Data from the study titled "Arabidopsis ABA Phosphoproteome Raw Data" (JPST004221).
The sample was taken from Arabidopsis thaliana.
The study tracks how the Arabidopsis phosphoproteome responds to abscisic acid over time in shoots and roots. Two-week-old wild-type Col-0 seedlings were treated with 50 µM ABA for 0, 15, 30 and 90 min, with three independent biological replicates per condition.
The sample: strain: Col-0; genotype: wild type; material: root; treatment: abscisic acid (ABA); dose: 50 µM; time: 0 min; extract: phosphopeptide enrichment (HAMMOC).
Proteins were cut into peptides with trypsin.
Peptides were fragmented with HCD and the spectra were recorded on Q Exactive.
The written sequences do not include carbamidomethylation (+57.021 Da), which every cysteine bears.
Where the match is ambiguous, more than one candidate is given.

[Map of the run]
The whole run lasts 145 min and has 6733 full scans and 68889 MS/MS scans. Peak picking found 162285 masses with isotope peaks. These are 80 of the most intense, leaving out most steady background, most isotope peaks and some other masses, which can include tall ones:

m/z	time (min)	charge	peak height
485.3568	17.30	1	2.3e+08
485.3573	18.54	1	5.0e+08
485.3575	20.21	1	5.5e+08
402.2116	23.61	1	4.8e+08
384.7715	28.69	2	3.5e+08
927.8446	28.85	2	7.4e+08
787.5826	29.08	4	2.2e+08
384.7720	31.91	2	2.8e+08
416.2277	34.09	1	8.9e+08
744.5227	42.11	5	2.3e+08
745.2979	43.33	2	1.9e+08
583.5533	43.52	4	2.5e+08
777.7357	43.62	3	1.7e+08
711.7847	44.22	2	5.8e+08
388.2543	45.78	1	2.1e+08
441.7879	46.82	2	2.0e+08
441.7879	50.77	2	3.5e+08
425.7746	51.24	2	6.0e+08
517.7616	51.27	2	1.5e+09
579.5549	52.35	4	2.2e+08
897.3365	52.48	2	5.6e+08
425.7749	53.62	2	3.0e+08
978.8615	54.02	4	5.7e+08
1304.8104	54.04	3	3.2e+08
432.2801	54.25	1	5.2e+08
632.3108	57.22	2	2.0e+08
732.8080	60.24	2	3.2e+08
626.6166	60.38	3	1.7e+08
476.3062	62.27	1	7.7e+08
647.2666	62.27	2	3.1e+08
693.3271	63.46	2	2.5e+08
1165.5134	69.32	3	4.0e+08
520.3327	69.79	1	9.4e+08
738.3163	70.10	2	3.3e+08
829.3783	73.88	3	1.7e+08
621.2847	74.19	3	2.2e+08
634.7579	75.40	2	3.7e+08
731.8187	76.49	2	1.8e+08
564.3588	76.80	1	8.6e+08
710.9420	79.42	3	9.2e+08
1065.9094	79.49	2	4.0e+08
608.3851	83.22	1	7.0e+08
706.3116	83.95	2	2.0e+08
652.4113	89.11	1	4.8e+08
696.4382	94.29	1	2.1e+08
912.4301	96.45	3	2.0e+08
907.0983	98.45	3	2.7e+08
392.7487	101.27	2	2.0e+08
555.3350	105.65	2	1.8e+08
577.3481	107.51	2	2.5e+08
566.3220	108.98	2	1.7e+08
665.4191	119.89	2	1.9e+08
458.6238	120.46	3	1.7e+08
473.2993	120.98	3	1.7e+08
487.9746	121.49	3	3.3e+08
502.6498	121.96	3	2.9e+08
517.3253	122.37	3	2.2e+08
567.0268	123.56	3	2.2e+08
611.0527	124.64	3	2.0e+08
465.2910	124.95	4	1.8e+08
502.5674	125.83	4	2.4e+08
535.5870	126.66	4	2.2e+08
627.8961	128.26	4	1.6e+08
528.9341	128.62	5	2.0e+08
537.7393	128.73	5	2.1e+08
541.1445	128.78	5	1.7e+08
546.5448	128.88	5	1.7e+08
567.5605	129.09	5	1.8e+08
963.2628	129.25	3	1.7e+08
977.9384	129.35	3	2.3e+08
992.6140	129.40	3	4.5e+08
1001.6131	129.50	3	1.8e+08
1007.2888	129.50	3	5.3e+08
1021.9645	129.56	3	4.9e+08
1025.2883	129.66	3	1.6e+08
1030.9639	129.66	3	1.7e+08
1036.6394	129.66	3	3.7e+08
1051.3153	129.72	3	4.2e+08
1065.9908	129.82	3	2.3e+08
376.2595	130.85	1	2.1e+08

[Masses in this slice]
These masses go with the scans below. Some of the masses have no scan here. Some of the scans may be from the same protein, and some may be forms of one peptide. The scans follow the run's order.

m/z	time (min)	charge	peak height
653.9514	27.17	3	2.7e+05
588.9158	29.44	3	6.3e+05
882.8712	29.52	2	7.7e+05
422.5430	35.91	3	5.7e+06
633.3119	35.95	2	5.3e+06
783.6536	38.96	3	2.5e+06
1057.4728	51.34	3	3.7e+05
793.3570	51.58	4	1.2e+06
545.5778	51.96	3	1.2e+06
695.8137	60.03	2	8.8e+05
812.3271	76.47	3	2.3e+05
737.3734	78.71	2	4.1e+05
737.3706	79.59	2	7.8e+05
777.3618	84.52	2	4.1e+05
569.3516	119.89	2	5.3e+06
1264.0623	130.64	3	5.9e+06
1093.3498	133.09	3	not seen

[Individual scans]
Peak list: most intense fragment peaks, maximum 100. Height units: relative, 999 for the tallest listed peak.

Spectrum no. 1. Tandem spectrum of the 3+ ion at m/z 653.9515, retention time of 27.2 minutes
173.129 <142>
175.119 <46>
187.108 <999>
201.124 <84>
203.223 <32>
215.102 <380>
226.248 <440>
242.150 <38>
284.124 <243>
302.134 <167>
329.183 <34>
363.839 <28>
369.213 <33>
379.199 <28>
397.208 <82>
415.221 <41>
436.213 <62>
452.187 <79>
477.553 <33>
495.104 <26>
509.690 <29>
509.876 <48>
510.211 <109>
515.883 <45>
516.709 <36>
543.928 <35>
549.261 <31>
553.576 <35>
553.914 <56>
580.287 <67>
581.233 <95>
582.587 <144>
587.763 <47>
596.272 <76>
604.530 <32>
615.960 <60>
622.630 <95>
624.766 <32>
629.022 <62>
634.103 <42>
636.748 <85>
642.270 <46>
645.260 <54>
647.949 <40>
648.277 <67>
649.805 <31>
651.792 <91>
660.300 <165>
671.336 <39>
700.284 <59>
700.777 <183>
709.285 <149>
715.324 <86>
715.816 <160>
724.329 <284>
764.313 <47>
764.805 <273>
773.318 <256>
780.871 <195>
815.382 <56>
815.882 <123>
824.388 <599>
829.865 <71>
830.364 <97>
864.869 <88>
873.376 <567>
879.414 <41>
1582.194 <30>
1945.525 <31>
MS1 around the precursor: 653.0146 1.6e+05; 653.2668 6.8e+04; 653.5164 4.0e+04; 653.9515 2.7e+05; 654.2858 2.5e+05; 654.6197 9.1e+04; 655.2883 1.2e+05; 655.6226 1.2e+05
Rank 1: DVSLQQQEEGRSS[Phospho]SSSR
Reliability: 0.50
Next best: DVSLQQQEEGRS[Phospho]SSSSR (confidence 0.40)
The peaks do not settle the modification site.
From: Probable LRR receptor-like serine/threonine-protein kinase At1g53430 (At1g53430, C0LGG8)
Annotation (first sequence): a2+ 187.108 | y15-H3PO4++ 824.388 | y15++ 873.376 | b2+ 215.102 | y13-H3PO4++ 724.329 | y13-NH3++ 764.805 | y13++ 773.318 | b3-H2O+ 284.124 | y14-H3PO4++ 780.871 | y12-NH3++ 700.777 | b3+ 302.134 | y12-H3PO4++ 660.300 | y12++ 709.285 | y15+++ 582.587 | int. SL-CO 173.129 | y14++ isotope 830.364 | y10++ 581.233 | y15-NH3++ 864.869 | y11-NH3++ 636.748 | int. SL 201.124 | b4-H2O+ 397.208 | y8++ 452.187 | y11-H3PO4++ 596.272 | y14++ 829.865 | parent-NH3+++ 648.277 | y4+ 436.213 | y12-H2O++ 700.284 | y14+++ isotope 553.914 | y11++ 645.260 | y13-H2O++ 764.313 | y1+ 175.119 | b4+ 415.221 | parent-H2O+++ 647.949 | b6+ 671.336 | int. LQ 242.150 | y9++ 516.709 | y14+++ 553.576 | int. SLQ 329.183

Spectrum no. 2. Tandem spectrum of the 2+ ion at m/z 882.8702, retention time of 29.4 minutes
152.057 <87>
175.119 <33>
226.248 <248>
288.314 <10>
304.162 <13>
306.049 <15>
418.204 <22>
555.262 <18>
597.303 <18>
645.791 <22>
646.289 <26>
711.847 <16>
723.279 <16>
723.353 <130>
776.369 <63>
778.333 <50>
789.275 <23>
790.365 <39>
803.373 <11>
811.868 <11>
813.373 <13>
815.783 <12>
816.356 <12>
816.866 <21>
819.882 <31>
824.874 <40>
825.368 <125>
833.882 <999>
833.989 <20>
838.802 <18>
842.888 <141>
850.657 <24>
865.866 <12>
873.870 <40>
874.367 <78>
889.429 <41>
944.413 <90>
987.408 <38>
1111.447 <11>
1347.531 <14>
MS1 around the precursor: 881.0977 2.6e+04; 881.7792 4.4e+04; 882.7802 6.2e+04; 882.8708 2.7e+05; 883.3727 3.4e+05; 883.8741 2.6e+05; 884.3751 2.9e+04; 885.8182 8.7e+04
Rank 1: DETEFRPS[Phospho]PAHNER
Reliability: 0.99
From: RIN4 pathogenic type III effector avirulence factor Avr cleavage site domain-containing protein (AN1_LOCUS25111, A0A654G991)
Annotation: parent-H3PO4++ 833.882 | y6+ 723.353 | y13++ 825.368 | b8-H3PO4+ 944.413 | parent-NH3++ 874.367 | y13-H3PO4++ 776.369 | b6+ 778.333 | y8-H3PO4+ 889.429 | parent-H2O++ 873.870 | y8+ 987.408 | y1+ 175.119 | y10++ isotope 646.289 | y10++ 645.791 | y3+ 418.204 | y4+ 555.262 | y12-H3PO4++ 711.847 | b11+ 1347.531 | y2+ 304.162 | y13-H2O++ 816.356

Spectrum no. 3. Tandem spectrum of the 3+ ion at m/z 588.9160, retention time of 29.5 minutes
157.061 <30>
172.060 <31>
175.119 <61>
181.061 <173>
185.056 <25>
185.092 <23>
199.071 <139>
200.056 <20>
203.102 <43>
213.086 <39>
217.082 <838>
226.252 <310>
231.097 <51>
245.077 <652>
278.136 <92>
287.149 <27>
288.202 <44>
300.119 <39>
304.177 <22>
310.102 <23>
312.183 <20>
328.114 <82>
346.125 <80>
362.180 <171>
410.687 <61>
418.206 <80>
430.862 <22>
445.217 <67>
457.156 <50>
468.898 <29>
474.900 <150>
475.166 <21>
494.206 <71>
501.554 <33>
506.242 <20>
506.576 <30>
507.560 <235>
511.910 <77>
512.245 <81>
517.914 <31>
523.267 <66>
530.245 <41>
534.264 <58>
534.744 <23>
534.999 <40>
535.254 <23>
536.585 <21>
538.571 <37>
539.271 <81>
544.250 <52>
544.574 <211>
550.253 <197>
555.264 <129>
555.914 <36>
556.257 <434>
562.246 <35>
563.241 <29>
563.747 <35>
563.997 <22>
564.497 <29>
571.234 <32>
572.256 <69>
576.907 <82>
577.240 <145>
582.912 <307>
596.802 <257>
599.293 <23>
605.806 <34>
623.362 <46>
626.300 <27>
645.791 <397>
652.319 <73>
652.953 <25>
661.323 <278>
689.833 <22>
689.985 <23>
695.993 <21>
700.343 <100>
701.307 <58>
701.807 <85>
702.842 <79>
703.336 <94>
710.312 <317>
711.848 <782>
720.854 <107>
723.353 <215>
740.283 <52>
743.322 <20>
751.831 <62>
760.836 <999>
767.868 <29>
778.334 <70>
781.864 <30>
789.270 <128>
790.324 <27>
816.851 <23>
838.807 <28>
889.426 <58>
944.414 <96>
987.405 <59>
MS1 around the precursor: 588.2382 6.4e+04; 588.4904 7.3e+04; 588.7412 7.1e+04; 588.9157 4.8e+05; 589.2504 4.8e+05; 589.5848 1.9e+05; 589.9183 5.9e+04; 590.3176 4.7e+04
Same neutral mass as scan 2, at another charge and at about the same time. Recurring here: that scan's b6+, y1+, y3+, y4+, y6+, y8+ and y10++.
Rank 1: DETEFRPS[Phospho]PAHNER
Reliability: 0.99
From: RIN4 pathogenic type III effector avirulence factor Avr cleavage site domain-containing protein (AN1_LOCUS25111, A0A654G991)
Annotation: y12++ 760.836 | a2+ 217.082 | y12-H3PO4++ 711.848 | b2+ 245.077 | parent-H3PO4+++ 556.257 | y10++ 645.791 | y11++ 710.312 | parent-H2O+++ 582.912 | y11-H3PO4++ 661.323 | y10-H3PO4++ 596.802 | y12+++ 507.560 | y6+ 723.353 | y6++ 362.180 | y4+ 555.264 | b8-H3PO4+ 944.414 | y4++ 278.136 | y11-H2O++ isotope 701.807 | b3-H2O+ 328.114 | b3+ 346.125 | y3+ 418.206 | y8++ 494.206 | b6+ 778.334 | y9++ 572.256 | y8-H3PO4++ 445.217 | y9-H3PO4++ 523.267 | y12-H2O++ 751.831 | y1+ 175.119 | y8+ 987.405 | y11-H2O++ 701.307 | y8-H3PO4+ 889.426 | int. TEFR 534.264 | int. ET 231.097 | b4-H2O+ 457.156 | int. ET-CO 203.102 | int. ET-H2O 213.086 | y9-NH3++ 563.747 | y5+ 626.300 | y13-NH3++ 816.851 | int. FR 304.177 | b4+ 475.166

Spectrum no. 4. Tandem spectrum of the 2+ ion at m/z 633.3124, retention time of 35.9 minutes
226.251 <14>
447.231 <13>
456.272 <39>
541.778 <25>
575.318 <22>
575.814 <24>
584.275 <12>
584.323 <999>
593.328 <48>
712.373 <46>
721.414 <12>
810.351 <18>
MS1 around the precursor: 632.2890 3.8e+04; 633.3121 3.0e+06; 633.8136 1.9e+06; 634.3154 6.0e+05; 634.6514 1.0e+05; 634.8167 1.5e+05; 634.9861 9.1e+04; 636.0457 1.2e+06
Rank 1: IWRPVS[Phospho]SQGR
Reliability: 0.60
From: hypothetical protein (AT9943_LOCUS16656, A0A7G2F2F6), if the peptide is right
Annotation: parent-H3PO4++ 584.323 | y7-H3PO4+ 712.373 | b3+ 456.272 | y7+ 810.351 | y4+ 447.231 | b6-H3PO4+ 721.414

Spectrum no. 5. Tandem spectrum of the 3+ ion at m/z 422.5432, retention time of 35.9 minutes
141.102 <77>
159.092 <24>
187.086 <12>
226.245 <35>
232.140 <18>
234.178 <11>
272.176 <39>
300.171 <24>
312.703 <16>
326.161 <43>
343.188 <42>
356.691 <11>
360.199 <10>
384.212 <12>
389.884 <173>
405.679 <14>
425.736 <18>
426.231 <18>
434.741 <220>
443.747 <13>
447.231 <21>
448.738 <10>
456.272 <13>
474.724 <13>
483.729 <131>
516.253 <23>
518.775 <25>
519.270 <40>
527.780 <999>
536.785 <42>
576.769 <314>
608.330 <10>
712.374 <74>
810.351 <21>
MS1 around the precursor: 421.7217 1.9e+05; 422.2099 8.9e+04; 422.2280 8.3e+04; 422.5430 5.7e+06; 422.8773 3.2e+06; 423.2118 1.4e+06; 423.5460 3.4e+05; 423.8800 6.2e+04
Rank 1: IWRPVS[Phospho]SQGR
Reliability: 0.95
From: hypothetical protein (AT9943_LOCUS16656, A0A7G2F2F6)
Annotation: y9-H3PO4++ 527.780 | y9++ 576.769 | y8-H3PO4++ 434.741 | parent-H3PO4+++ 389.884 | y8++ 483.729 | y7-H3PO4+ 712.374 | int. WR 343.188 | a2+ 272.176 | b2+ 300.171 | imm W 159.092 | y5-H3PO4+ 516.253 | y7+ 810.351 | y4+ 447.231 | y2+ 232.140 | y7++ 405.679 | b3+ 456.272 | y8-H2O++ 474.724 | y7-H3PO4++ 356.691 | y3+ 360.199

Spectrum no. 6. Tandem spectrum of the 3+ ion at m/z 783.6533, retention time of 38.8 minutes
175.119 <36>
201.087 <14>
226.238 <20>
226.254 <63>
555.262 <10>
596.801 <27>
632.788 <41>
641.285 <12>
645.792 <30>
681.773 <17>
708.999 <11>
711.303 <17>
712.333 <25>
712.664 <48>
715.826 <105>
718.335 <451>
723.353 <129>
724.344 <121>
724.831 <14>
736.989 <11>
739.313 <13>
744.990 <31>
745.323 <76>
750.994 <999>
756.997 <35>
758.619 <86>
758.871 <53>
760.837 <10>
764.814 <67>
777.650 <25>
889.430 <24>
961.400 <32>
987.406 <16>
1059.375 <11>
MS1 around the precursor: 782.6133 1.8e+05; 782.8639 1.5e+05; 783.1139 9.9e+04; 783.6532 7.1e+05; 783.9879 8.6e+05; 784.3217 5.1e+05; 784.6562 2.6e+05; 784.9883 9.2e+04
Against scan 3, the neutral mass is about 584.21 Da heavier. Shared peaks include scan 3's y1+, y4+, y6+, y8+, y10++ and y12++. Shifted by that mass: that scan's b4+ to 1059.375 (b8+ here).
Rank 1: FNS[Phospho]RDETEFRPS[Phospho]PAHNER
Reliability: 0.90
From: RIN4 pathogenic type III effector avirulence factor Avr cleavage site domain-containing protein (AN1_LOCUS25111, A0A654G991)
Annotation: parent-H3PO4+++ 750.994 | y6+ 723.353 | b12-H3PO4++ 764.814 | b10-H3PO4++ 632.788 | y1+ 175.119 | b8-H3PO4+ 961.400 | y10++ 645.792 | y10-H3PO4++ 596.801 | parent-H2O+++ 777.650 | y8-H3PO4+ 889.430 | b10++ 681.773 | y8+ 987.406 | b8+ 1059.375 | y12++ 760.837 | y4+ 555.262

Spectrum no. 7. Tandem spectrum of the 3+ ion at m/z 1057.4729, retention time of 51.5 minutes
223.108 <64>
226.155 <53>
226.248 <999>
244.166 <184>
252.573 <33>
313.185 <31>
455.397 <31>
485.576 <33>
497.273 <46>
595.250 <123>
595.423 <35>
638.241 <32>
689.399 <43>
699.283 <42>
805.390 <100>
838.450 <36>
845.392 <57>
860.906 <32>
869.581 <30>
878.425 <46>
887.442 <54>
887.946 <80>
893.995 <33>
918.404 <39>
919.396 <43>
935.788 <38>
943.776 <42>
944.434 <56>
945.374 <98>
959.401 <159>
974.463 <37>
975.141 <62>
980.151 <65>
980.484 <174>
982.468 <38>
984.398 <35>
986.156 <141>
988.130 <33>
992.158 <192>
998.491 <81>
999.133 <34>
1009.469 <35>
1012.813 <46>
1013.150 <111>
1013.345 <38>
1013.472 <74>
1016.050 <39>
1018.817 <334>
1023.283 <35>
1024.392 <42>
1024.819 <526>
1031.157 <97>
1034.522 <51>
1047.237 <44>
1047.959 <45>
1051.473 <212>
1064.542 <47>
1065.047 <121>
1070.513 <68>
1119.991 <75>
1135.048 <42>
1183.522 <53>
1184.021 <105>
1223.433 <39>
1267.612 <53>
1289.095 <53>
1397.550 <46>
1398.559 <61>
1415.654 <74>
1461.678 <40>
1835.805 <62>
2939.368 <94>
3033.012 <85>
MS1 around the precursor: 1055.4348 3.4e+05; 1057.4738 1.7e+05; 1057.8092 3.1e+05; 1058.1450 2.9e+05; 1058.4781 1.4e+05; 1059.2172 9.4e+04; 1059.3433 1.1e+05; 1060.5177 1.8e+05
Rank 1: SYNGTDHST[Phospho]PTRPIIDQHHQPLPSS[Phospho]PK
Reliability: 0.35
Next best: SYNGTDHS[Phospho]TPTRPIIDQHHQPLPSS[Phospho]PK (confidence 0.30); S[Phospho]YNGTDHSTPTRPIIDQHHQPLPSS[Phospho]PK (confidence 0.15)
The peaks do not settle the modification site.
From: RIN4 pathogenic type III effector avirulence factor Avr cleavage site domain-containing protein (AN1_LOCUS25111, A0A654G991), if the peptide is right
Annotation (first sequence): parent-H3PO4+++ 1024.819 | parent-H2O+++ 1051.473 | y2+ 244.166 | y5+ 595.250 | b20++ isotope 1184.021 | y7+ 805.390 | b9-H3PO4+ 945.374 | y15++ isotope 887.946 | y9+ 1070.513 | a2+ 223.108 | b16+ 1835.805 | b12+ isotope 1398.559 | y15++ 887.442 | y2-H2O+ 226.155 | b20++ 1183.522 | y18++ 1064.542 | b12+ 1397.550 | y15-H2O++ 878.425 | y5-H3PO4+ 497.273 | b12++ 699.283 | b11-H2O+ 1223.433 | b16++ 918.404 | y15-H3PO4++ 838.450 | b6+ 638.241 | y3-H3PO4+ 313.185

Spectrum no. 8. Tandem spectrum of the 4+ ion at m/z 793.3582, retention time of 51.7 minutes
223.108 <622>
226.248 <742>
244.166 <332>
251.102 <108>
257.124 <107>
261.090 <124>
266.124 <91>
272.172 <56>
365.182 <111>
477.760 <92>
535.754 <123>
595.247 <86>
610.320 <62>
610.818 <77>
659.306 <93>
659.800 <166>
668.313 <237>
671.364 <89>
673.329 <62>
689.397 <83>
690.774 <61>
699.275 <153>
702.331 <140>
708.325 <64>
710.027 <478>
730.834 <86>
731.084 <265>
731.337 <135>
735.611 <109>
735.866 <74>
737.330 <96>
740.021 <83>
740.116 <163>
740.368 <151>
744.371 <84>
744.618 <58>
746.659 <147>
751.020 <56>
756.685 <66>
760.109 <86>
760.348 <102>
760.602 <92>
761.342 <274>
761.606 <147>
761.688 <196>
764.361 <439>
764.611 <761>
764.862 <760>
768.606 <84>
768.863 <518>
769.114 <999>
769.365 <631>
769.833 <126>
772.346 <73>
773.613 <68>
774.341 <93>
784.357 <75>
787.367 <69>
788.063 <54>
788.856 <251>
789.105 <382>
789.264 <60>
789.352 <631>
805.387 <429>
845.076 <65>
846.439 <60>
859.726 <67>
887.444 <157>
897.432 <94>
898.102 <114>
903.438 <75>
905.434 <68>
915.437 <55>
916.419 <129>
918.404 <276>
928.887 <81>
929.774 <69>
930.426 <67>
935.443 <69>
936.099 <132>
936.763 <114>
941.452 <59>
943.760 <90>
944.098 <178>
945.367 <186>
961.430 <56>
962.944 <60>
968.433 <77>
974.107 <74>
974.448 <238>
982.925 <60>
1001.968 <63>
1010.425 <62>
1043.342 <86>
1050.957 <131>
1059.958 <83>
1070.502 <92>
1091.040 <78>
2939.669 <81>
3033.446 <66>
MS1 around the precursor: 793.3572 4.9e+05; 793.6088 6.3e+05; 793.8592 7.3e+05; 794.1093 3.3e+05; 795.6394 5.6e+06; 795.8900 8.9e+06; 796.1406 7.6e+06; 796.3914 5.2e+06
Rank 1: SYNGTDHS[Phospho]TPTRPIIDQHHQPLPSS[Phospho]PK
Reliability: 0.30
Next best: SYNGTDHST[Phospho]PTRPIIDQHHQPLPSS[Phospho]PK (confidence 0.20); SYNGT[Phospho]DHSTPTRPIIDQHHQPLPSS[Phospho]PK (confidence 0.15); SYNGTDHS[Phospho]TPTRPIIDQHHQPLPS[Phospho]SPK (confidence 0.10)
The peaks do not settle the modification site.
From: RIN4 pathogenic type III effector avirulence factor Avr cleavage site domain-containing protein (AN1_LOCUS25111, A0A654G991), if the peptide is right
Annotation (first sequence): parent-H3PO4++++ isotope 769.114 | parent-H3PO4++++ 2nd isotope 769.365 | b20+++ 789.352 | a2+ 223.108 | parent-H3PO4++++ 768.863 | y18+++ 710.027 | y7+ 805.387 | parent-NH3++++ 789.105 | y2+ 244.166 | b16++ 918.404 | y25++++ isotope 731.084 | parent-H2O++++ 788.856 | y25+++ isotope 974.448 | y11++ 668.313 | b9-H3PO4+ 945.367 | y11-NH3++ 659.800 | y15++ 887.444 | b12++ 699.275 | b19+++ 746.659 | y25++++ 2nd isotope 731.337 | y24+++ 936.099 | b18++ 1050.957 | y8-NH3+ 916.419 | y9++ 535.754 | b2+ 251.102 | y11-H2O++ 659.306 | y9+ 1070.502 | y5+ 595.247 | y25++++ 730.834 | b9+ 1043.342 | y25+++ 974.107 | y7-H2O+ 787.367 | y6+ 708.325 | b18-H3PO4++ 1001.968 | y8-H2O+ 915.437

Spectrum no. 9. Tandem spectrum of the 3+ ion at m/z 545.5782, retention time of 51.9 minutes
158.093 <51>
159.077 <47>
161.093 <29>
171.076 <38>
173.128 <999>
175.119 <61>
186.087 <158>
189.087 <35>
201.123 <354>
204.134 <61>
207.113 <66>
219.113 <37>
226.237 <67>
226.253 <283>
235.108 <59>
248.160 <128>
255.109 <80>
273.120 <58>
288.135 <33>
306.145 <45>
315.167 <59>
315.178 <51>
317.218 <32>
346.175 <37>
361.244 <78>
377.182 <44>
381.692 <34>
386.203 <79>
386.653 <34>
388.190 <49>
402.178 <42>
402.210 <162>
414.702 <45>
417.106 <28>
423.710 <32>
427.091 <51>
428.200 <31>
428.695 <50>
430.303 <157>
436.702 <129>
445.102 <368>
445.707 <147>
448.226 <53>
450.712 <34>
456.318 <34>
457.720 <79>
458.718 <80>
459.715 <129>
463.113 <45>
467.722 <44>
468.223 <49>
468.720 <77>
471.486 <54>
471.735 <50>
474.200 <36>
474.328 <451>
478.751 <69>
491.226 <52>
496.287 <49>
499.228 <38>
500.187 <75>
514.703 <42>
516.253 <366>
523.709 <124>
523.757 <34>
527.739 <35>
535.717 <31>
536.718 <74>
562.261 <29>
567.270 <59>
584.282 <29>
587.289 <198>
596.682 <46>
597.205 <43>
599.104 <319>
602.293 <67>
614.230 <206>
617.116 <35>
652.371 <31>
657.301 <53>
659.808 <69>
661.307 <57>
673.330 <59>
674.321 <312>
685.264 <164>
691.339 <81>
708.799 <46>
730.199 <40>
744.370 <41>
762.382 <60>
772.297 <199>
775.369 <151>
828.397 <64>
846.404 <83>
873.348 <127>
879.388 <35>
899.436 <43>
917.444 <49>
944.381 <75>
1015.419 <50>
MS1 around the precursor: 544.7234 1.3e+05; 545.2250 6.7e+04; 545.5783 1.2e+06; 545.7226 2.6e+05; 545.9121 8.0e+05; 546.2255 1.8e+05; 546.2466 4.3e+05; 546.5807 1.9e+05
Rank 1: SLNASFAATSANSAS[Phospho]R
Reliability: 0.70
Next best: SLNASFAATSANS[Phospho]ASR (confidence 0.25)
The peaks do not settle the modification site.
From: SEC1 family transport protein SLY1 (SLY1, Q9SL48)
Annotation (first sequence): a2+ 173.128 | y5-H3PO4+ 516.253 | b2+ 201.123 | b7-NH3+ 674.321 | y5+ 614.230 | y7+ 772.297 | y6-H3PO4+ 587.289 | y6+ 685.264 | y4-H3PO4+ 402.210 | int. NA 186.087 | y8-H3PO4+ 775.369 | y8+ 873.348 | b9-NH3+ 846.404 | b7+ 691.339 | int. NAS-H2O 255.109 | b4+ 386.203 | y4+ 500.187 | y9+ 944.381 | b6-H2O+ 602.293 | int. SF-CO 207.113 | y1+ 175.119 | b8+ 762.382 | int. SF 235.108 | b3+ 315.167 | b7-H2O+ 673.330 | int. NAS 273.120 | y3-H3PO4+ 315.178 | y1-NH3+ 158.093 | y10+ 1015.419 | y10-H3PO4+ 917.444 | y8-H3PO4++ 388.190 | int. AS 159.077 | y14-H2O++ 708.799 | int. ASF 306.145 | int. ASFA 377.182 | y5-NH3+ 597.205 | b8-H2O+ 744.370 | int. TS-H2O 171.076 | int. FA 219.113 | int. TS 189.087 | y7++ 386.653 | int. ASF-H2O 288.135 | y9-H3PO4++ 423.710 | int. TS-CO 161.093

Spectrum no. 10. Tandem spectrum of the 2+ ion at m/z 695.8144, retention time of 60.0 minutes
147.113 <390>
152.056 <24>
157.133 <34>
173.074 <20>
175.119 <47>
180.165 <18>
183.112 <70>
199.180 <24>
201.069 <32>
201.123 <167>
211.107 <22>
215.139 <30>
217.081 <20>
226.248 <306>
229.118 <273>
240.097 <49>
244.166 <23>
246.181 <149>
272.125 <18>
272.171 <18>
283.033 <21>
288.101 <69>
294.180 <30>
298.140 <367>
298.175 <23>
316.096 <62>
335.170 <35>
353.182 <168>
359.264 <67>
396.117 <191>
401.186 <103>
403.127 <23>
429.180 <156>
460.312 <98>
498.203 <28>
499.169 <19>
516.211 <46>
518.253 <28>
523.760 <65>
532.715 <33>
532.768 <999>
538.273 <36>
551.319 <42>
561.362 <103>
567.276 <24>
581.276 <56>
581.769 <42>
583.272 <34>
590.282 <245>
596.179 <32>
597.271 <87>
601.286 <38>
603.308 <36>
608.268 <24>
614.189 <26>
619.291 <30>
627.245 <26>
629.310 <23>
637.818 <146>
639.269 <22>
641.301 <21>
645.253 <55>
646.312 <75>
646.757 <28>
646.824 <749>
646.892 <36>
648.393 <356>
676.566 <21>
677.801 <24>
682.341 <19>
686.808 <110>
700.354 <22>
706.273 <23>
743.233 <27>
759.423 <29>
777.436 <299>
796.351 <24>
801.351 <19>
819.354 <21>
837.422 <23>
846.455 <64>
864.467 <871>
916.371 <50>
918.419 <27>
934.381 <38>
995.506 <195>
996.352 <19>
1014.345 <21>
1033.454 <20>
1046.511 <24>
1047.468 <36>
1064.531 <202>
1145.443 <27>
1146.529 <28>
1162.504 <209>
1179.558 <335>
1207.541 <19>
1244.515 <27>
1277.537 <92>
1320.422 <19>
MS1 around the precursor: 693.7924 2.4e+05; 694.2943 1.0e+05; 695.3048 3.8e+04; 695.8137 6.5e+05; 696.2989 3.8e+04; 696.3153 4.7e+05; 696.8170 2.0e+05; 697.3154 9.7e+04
Rank 1: LDS[Phospho]MSESTTLVK
Reliability: 0.99
From: Probable LRR receptor-like serine/threonine-protein kinase RKF3 (RKF3, P93050)
Annotation: y10-H3PO4++ 532.768 | y8+ 864.467 | parent-H3PO4++ 646.824 | y1+ 147.113 | b3-H3PO4+ 298.140 | y6+ 648.393 | y11-H3PO4+ 1179.558 | y7+ 777.436 | b2+ 229.118 | y11-H3PO4++ 590.282 | y10+ 1162.504 | y10-H3PO4+ 1064.531 | y9+ 995.506 | b3+ 396.117 | a2+ 201.123 | b4-H3PO4+ 429.180 | y2+ 246.181 | parent-H2O++ 686.808 | y5+ 561.362 | y4+ 460.312 | y11+ 1277.537 | y3+ 359.264 | y8-H2O+ 846.455 | b6-H3PO4+ 645.253 | b5-H3PO4+ 516.211 | b9-H3PO4+ 934.381 | b10-H3PO4+ 1047.468 | b5-H2O+ 596.179 | int. TL 215.139 | y7-H2O+ 759.423 | b11-H3PO4+ 1146.529 | b11+ 1244.515 | b10+ 1145.443 | b6+ 743.233 | b5+ 614.189 | b2-H2O+ 211.107 | y11++ 639.269 | int. DS[Phospho] 283.033 | b9-H2O+ 1014.345 | int. SE 217.081

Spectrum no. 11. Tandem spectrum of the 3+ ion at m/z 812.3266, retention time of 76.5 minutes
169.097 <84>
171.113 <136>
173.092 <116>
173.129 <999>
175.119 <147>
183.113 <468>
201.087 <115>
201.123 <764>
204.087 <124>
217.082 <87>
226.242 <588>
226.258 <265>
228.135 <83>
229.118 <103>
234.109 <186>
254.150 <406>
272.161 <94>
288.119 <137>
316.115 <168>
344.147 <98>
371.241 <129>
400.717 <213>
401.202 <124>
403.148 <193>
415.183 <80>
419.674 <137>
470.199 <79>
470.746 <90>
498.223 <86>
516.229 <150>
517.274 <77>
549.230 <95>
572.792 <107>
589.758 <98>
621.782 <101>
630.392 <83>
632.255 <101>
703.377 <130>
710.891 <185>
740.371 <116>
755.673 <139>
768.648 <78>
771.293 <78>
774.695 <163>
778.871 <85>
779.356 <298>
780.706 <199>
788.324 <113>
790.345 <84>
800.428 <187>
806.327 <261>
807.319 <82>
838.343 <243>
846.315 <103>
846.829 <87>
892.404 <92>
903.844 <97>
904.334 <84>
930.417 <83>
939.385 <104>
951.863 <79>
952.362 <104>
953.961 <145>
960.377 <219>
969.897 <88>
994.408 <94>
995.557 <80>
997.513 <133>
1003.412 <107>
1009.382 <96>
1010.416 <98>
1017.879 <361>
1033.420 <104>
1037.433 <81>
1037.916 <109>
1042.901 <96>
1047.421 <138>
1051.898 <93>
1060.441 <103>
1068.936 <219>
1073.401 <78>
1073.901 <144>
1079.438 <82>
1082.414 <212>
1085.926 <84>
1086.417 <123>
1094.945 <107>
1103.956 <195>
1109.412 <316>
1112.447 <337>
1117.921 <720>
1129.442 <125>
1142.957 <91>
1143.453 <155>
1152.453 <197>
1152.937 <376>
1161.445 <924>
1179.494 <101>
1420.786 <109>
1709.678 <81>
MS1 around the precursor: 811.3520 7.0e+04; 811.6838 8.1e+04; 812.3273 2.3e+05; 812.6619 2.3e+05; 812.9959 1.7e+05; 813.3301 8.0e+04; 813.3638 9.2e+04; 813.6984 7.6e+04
Rank 1: ISAEDLDADLDKYHS[Phospho]GDM[Oxidation]ETN
Reliability: 0.95
From: THO complex subunit 4A (ALY1, Q8L773)
Annotation: a2+ 173.129 | y20++ 1161.445 | b2+ 201.123 | y19++ 1117.921 | b2-H2O+ 183.113 | b3-H2O+ 254.150 | y20-NH3++ 1152.937 | y17++ 1017.879 | y20-H3PO4++ 1112.447 | y19-NH3++ 1109.412 | parent-H2O+++ 806.327 | y16++ 960.377 | y19-H3PO4++ 1068.936 | y18++ 1082.414 | y20-H2O++ 1152.453 | int. SAED 403.148 | y2+ 234.109 | int. AED 316.115 | b20-NH3++ 1143.453 | b5+ 516.229 | y18-NH3++ 1073.901 | int. SAE 288.119 | y20-CH4SO++ 1129.442 | b4+ 401.202 | int. AE-CO 173.092 | int. AE 201.087 | y16-NH3++ isotope 952.362 | y18-H3PO4++ 1033.420 | int. DL 229.118 | y14++ 846.315 | int. DLD 344.147 | y17-NH3++ 1009.382 | b3+ 272.161 | b20-H2O++ 1142.957 | y2-NH3+ 217.082 | b5-H2O+ 498.223 | y19-CH4SO++ 1085.926 | b9+ 930.417 | int. DLDA 415.183 | y16-NH3++ 951.863 | y18-H2O++ 1073.401

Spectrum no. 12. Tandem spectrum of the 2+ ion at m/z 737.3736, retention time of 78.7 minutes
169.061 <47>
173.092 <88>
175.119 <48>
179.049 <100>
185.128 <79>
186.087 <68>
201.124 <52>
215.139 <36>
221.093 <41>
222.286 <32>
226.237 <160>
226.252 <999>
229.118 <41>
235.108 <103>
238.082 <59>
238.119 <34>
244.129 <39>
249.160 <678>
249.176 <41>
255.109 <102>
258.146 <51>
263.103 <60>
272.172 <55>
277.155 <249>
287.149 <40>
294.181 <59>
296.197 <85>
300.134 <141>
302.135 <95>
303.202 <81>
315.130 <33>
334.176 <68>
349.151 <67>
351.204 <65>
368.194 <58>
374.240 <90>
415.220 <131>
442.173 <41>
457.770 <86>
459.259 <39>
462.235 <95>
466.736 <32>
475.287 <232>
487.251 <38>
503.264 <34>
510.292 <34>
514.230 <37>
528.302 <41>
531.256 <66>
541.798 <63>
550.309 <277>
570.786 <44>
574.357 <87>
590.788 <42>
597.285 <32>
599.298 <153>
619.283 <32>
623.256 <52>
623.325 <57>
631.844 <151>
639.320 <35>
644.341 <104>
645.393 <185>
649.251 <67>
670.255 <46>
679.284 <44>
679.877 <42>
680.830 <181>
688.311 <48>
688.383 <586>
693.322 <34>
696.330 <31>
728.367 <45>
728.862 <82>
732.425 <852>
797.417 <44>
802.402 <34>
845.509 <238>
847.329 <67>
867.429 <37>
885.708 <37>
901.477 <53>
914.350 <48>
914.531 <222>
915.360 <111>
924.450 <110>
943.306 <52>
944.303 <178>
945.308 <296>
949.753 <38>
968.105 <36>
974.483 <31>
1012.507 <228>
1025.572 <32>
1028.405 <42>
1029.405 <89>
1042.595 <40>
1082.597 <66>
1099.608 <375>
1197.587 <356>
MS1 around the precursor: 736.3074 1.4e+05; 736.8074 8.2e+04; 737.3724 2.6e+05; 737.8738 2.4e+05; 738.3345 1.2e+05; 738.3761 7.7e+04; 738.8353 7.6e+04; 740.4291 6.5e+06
Rank 1: LYGQS[Phospho]ISAVTAGVK
Reliability: 0.99
From: SEC1 family transport protein SLY1 (SLY1, Q9SL48)
Annotation: y8+ 732.425 | a2+ 249.160 | parent-H3PO4++ 688.383 | y12-H3PO4+ 1099.608 | y12+ 1197.587 | y12-H3PO4++ 550.309 | b2+ 277.155 | y9+ 845.509 | y5+ 475.287 | y10+ 1012.507 | y10-H3PO4+ 914.531 | y7+ 645.393 | y13++ 680.830 | y12++ 599.298 | y13-H3PO4++ 631.844 | b6-H3PO4+ 644.341 | b4+ 462.235 | y4+ 374.240 | int. TA 173.092 | y6+ 574.357 | y10-H3PO4++ 457.770 | parent-NH3++ 728.862 | y3+ 303.202 | int. GQ 186.087 | b3+ 334.176 | int. YGQ 349.151 | b5-H3PO4+ 531.256 | b9-H3PO4+ 901.477 | int. IS 201.124 | int. SAV 258.146 | parent-H2O++ 728.367 | y11++ 570.786 | y12-NH3++ 590.788 | int. YG 221.093 | y11-H3PO4+ 1042.595

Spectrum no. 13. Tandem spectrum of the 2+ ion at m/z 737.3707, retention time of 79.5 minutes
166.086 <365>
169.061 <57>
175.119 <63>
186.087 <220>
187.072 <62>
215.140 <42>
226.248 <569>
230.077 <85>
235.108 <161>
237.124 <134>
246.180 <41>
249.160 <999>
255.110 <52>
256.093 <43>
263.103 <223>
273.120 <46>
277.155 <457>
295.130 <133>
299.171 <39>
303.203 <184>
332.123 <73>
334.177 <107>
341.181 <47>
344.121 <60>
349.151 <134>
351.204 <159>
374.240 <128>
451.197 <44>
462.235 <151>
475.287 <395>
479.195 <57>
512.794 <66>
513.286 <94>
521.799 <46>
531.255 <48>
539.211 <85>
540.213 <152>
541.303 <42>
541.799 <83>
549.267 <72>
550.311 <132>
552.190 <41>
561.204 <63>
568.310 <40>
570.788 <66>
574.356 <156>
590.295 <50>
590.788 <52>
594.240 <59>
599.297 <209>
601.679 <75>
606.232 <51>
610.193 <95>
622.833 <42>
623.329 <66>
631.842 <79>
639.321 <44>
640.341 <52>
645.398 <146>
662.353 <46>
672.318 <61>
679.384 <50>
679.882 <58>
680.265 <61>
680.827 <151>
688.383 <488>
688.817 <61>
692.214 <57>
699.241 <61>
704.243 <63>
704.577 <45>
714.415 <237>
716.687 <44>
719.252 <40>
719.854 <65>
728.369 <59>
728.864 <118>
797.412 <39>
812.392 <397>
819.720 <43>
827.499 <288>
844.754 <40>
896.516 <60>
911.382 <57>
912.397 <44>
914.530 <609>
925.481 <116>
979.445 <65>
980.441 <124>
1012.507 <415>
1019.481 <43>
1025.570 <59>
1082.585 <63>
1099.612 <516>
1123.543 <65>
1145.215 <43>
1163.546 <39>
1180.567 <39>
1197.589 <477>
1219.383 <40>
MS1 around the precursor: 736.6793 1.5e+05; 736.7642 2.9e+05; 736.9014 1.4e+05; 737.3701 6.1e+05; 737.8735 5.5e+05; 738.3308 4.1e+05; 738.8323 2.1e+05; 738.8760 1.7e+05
The same precursor as scan 12. A modification may sit on another residue here, which would move the fragments between the two sites. Recurring here: that scan's y5+, y6+, y7+, y10+, y11++, y12+, y12++ and y13++.
Rank 1: LYGQSIS[Phospho]AVTAGVK
Reliability: 0.99
From: SEC1 family transport protein SLY1 (SLY1, Q9SL48)
Annotation: a2+ 249.160 | y10-H3PO4+ 914.530 | y12-H3PO4+ 1099.612 | parent-H3PO4++ 688.383 | y12+ 1197.589 | b2+ 277.155 | y10+ 1012.507 | y8+ 812.392 | y5+ 475.287 | y9-H3PO4+ 827.499 | y8-H3PO4+ 714.415 | int. GQ 186.087 | y12++ 599.297 | y3+ 303.203 | y6+ 574.356 | y13++ 680.827 | b4+ 462.235 | y7+ 645.398 | int. YGQ 349.151 | y12-H3PO4++ 550.311 | y4+ 374.240 | parent-NH3++ 728.864 | y9+ 925.481 | b3+ 334.177 | y13-H3PO4++ 631.842 | b5+ 549.267 | y11++ 570.788 | y11-NH3+ 1123.543 | y13-NH3++ 672.318 | parent-H2O++ 728.369 | y12-NH3++ 590.788 | int. GQS-H2O 255.110 | y12-H2O++ 590.295 | b5-H2O+ 531.255 | b6+ 662.353 | y11-H3PO4++ 521.799 | int. GQS 273.120 | int. IS[Phospho]AV 451.197 | y2+ 246.180 | y12-NH3+ 1180.567

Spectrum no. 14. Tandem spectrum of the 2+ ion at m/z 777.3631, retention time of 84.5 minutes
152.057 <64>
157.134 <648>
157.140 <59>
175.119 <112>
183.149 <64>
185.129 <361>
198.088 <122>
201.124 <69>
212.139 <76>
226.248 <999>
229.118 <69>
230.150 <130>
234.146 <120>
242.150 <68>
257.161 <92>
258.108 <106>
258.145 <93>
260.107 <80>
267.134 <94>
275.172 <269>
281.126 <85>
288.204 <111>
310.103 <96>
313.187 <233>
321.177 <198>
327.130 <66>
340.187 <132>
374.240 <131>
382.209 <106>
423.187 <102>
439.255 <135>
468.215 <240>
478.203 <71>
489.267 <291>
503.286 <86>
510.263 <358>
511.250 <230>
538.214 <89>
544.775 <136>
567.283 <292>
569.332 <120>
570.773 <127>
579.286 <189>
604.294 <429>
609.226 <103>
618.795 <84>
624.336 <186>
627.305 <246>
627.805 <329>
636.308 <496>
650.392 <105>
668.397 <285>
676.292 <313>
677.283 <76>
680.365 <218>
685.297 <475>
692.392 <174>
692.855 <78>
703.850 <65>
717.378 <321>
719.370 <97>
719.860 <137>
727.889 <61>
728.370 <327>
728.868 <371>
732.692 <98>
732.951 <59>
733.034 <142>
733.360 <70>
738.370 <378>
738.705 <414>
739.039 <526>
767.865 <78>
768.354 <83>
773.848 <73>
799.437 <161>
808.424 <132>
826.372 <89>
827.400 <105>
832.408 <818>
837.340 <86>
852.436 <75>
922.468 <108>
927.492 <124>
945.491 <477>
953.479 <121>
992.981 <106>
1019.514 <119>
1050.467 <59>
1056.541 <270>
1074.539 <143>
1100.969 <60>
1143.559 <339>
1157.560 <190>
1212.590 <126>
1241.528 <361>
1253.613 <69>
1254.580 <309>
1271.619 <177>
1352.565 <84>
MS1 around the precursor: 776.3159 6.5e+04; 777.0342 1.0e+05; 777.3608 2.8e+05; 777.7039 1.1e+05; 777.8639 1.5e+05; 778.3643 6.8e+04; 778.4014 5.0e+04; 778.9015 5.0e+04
Rank 1: AIQS[Phospho]ELDLDDVQK
Reliability: 0.99
From: Vacuolar protein sorting-associated protein 20 homolog 1 (VPS20.1, Q8GXN6)
Annotation: y7+ 832.408 | a2+ 157.134 | y11-H3PO4++ 636.308 | y8+ 945.491 | y11++ 685.297 | y5+ 604.294 | parent-H3PO4++ isotope 728.868 | b2+ 185.129 | y10+ 1241.528 | y10-H3PO4+ 1143.559 | parent-H3PO4++ 728.370 | y6+ 717.378 | y11-H2O++ 676.292 | y4+ 489.267 | y2+ 275.172 | b3+ 313.187 | b5-H3PO4+ 511.250 | b6-H3PO4+ 624.336 | y11-H3PO4+ 1271.619 | y9+ 1074.539 | y3+ 374.240 | b4-H3PO4+ 382.209 | b5+ 609.226 | y2-NH3+ 258.145 | y2-H2O+ 257.161 | b7+ 837.340 | y11-NH3+ 1352.565 | parent-H2O++ 768.354 | y12-H3PO4++ 692.855 | int. LD-CO 201.124 | int. LD 229.118 | int. IQ 242.150

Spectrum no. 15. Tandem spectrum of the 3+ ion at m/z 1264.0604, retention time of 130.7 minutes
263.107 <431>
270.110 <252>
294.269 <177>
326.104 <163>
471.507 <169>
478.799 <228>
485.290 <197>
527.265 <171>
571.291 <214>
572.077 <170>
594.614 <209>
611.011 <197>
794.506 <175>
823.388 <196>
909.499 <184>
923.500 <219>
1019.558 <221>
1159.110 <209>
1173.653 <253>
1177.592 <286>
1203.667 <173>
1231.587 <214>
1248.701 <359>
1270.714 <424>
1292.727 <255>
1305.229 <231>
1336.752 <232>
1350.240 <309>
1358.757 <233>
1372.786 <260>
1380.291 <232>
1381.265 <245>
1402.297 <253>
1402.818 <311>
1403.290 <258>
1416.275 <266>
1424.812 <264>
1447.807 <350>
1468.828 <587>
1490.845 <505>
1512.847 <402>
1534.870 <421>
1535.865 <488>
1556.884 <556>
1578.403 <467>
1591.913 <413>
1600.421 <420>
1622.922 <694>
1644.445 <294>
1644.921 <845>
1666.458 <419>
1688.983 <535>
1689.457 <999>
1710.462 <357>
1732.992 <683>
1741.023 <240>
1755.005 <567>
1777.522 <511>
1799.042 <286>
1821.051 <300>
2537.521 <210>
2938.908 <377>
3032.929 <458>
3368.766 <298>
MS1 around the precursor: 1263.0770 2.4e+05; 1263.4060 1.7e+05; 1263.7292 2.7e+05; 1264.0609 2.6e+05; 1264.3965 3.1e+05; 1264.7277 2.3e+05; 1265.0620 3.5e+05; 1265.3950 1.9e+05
Rank 1: unassigned

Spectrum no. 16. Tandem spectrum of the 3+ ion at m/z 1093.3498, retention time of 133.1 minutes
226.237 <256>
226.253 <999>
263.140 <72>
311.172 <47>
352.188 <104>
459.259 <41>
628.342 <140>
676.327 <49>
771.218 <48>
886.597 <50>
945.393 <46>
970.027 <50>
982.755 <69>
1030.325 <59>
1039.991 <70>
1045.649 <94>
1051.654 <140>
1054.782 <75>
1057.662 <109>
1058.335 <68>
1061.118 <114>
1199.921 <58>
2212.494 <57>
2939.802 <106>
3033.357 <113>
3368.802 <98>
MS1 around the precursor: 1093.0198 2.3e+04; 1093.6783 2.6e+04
Rank 1: unassigned

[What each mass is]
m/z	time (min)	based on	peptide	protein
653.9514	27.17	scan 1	DVSLQQQEEGRSS[Phospho]SSSR (site uncertain)	At1g53430
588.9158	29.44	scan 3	DETEFRPS[Phospho]PAHNER	RIN4 pathogenic type III effector avirulence factor Avr cleavage site domain-containing protein (A0A654G991)
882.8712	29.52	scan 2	DETEFRPS[Phospho]PAHNER	RIN4 pathogenic type III effector avirulence factor Avr cleavage site domain-containing protein (A0A654G991)
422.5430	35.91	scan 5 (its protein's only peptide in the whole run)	IWRPVS[Phospho]SQGR	hypothetical protein (A0A7G2F2F6) (rests on one peptide)
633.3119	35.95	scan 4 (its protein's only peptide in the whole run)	IWRPVS[Phospho]SQGR (uncertain)	hypothetical protein (A0A7G2F2F6), if the peptide is right (rests on one peptide)
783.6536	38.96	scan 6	FNS[Phospho]RDETEFRPS[Phospho]PAHNER	RIN4 pathogenic type III effector avirulence factor Avr cleavage site domain-containing protein (A0A654G991)
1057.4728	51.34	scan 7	SYNGTDHST[Phospho]PTRPIIDQHHQPLPSS[Phospho]PK (only a guess)	RIN4 pathogenic type III effector avirulence factor Avr cleavage site domain-containing protein (A0A654G991), if the peptide is right
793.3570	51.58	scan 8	SYNGTDHS[Phospho]TPTRPIIDQHHQPLPSS[Phospho]PK (only a guess)	RIN4 pathogenic type III effector avirulence factor Avr cleavage site domain-containing protein (A0A654G991), if the peptide is right
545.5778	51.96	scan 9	SLNASFAATSANSAS[Phospho]R (site uncertain)	SLY1
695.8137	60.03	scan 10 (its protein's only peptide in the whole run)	LDS[Phospho]MSESTTLVK	RKF3 (rests on one peptide)
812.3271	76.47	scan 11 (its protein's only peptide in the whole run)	ISAEDLDADLDKYHS[Phospho]GDM[Oxidation]ETN	ALY1 (rests on one peptide)
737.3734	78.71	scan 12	LYGQS[Phospho]ISAVTAGVK	SLY1
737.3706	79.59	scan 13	LYGQSIS[Phospho]AVTAGVK	SLY1
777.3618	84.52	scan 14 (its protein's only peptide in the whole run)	AIQS[Phospho]ELDLDDVQK	VPS20.1 (rests on one peptide)
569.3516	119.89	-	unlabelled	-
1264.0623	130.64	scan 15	unlabelled	-
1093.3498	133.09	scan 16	unlabelled	-

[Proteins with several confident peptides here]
- Scans 2, 3 and 6: 2 peptides of RIN4 pathogenic type III effector avirulence factor Avr cleavage site domain-containing protein (AN1_LOCUS25111, A0A654G991). These scans cover residues 169-186 of its 341 residues. Scans 7 and 8 may belong here too.
- Scans 9, 12 and 13: 2 peptides of SEC1 family transport protein SLY1 (SLY1, Q9SL48). These scans cover residues 466-481 and 491-504 of its 627 residues.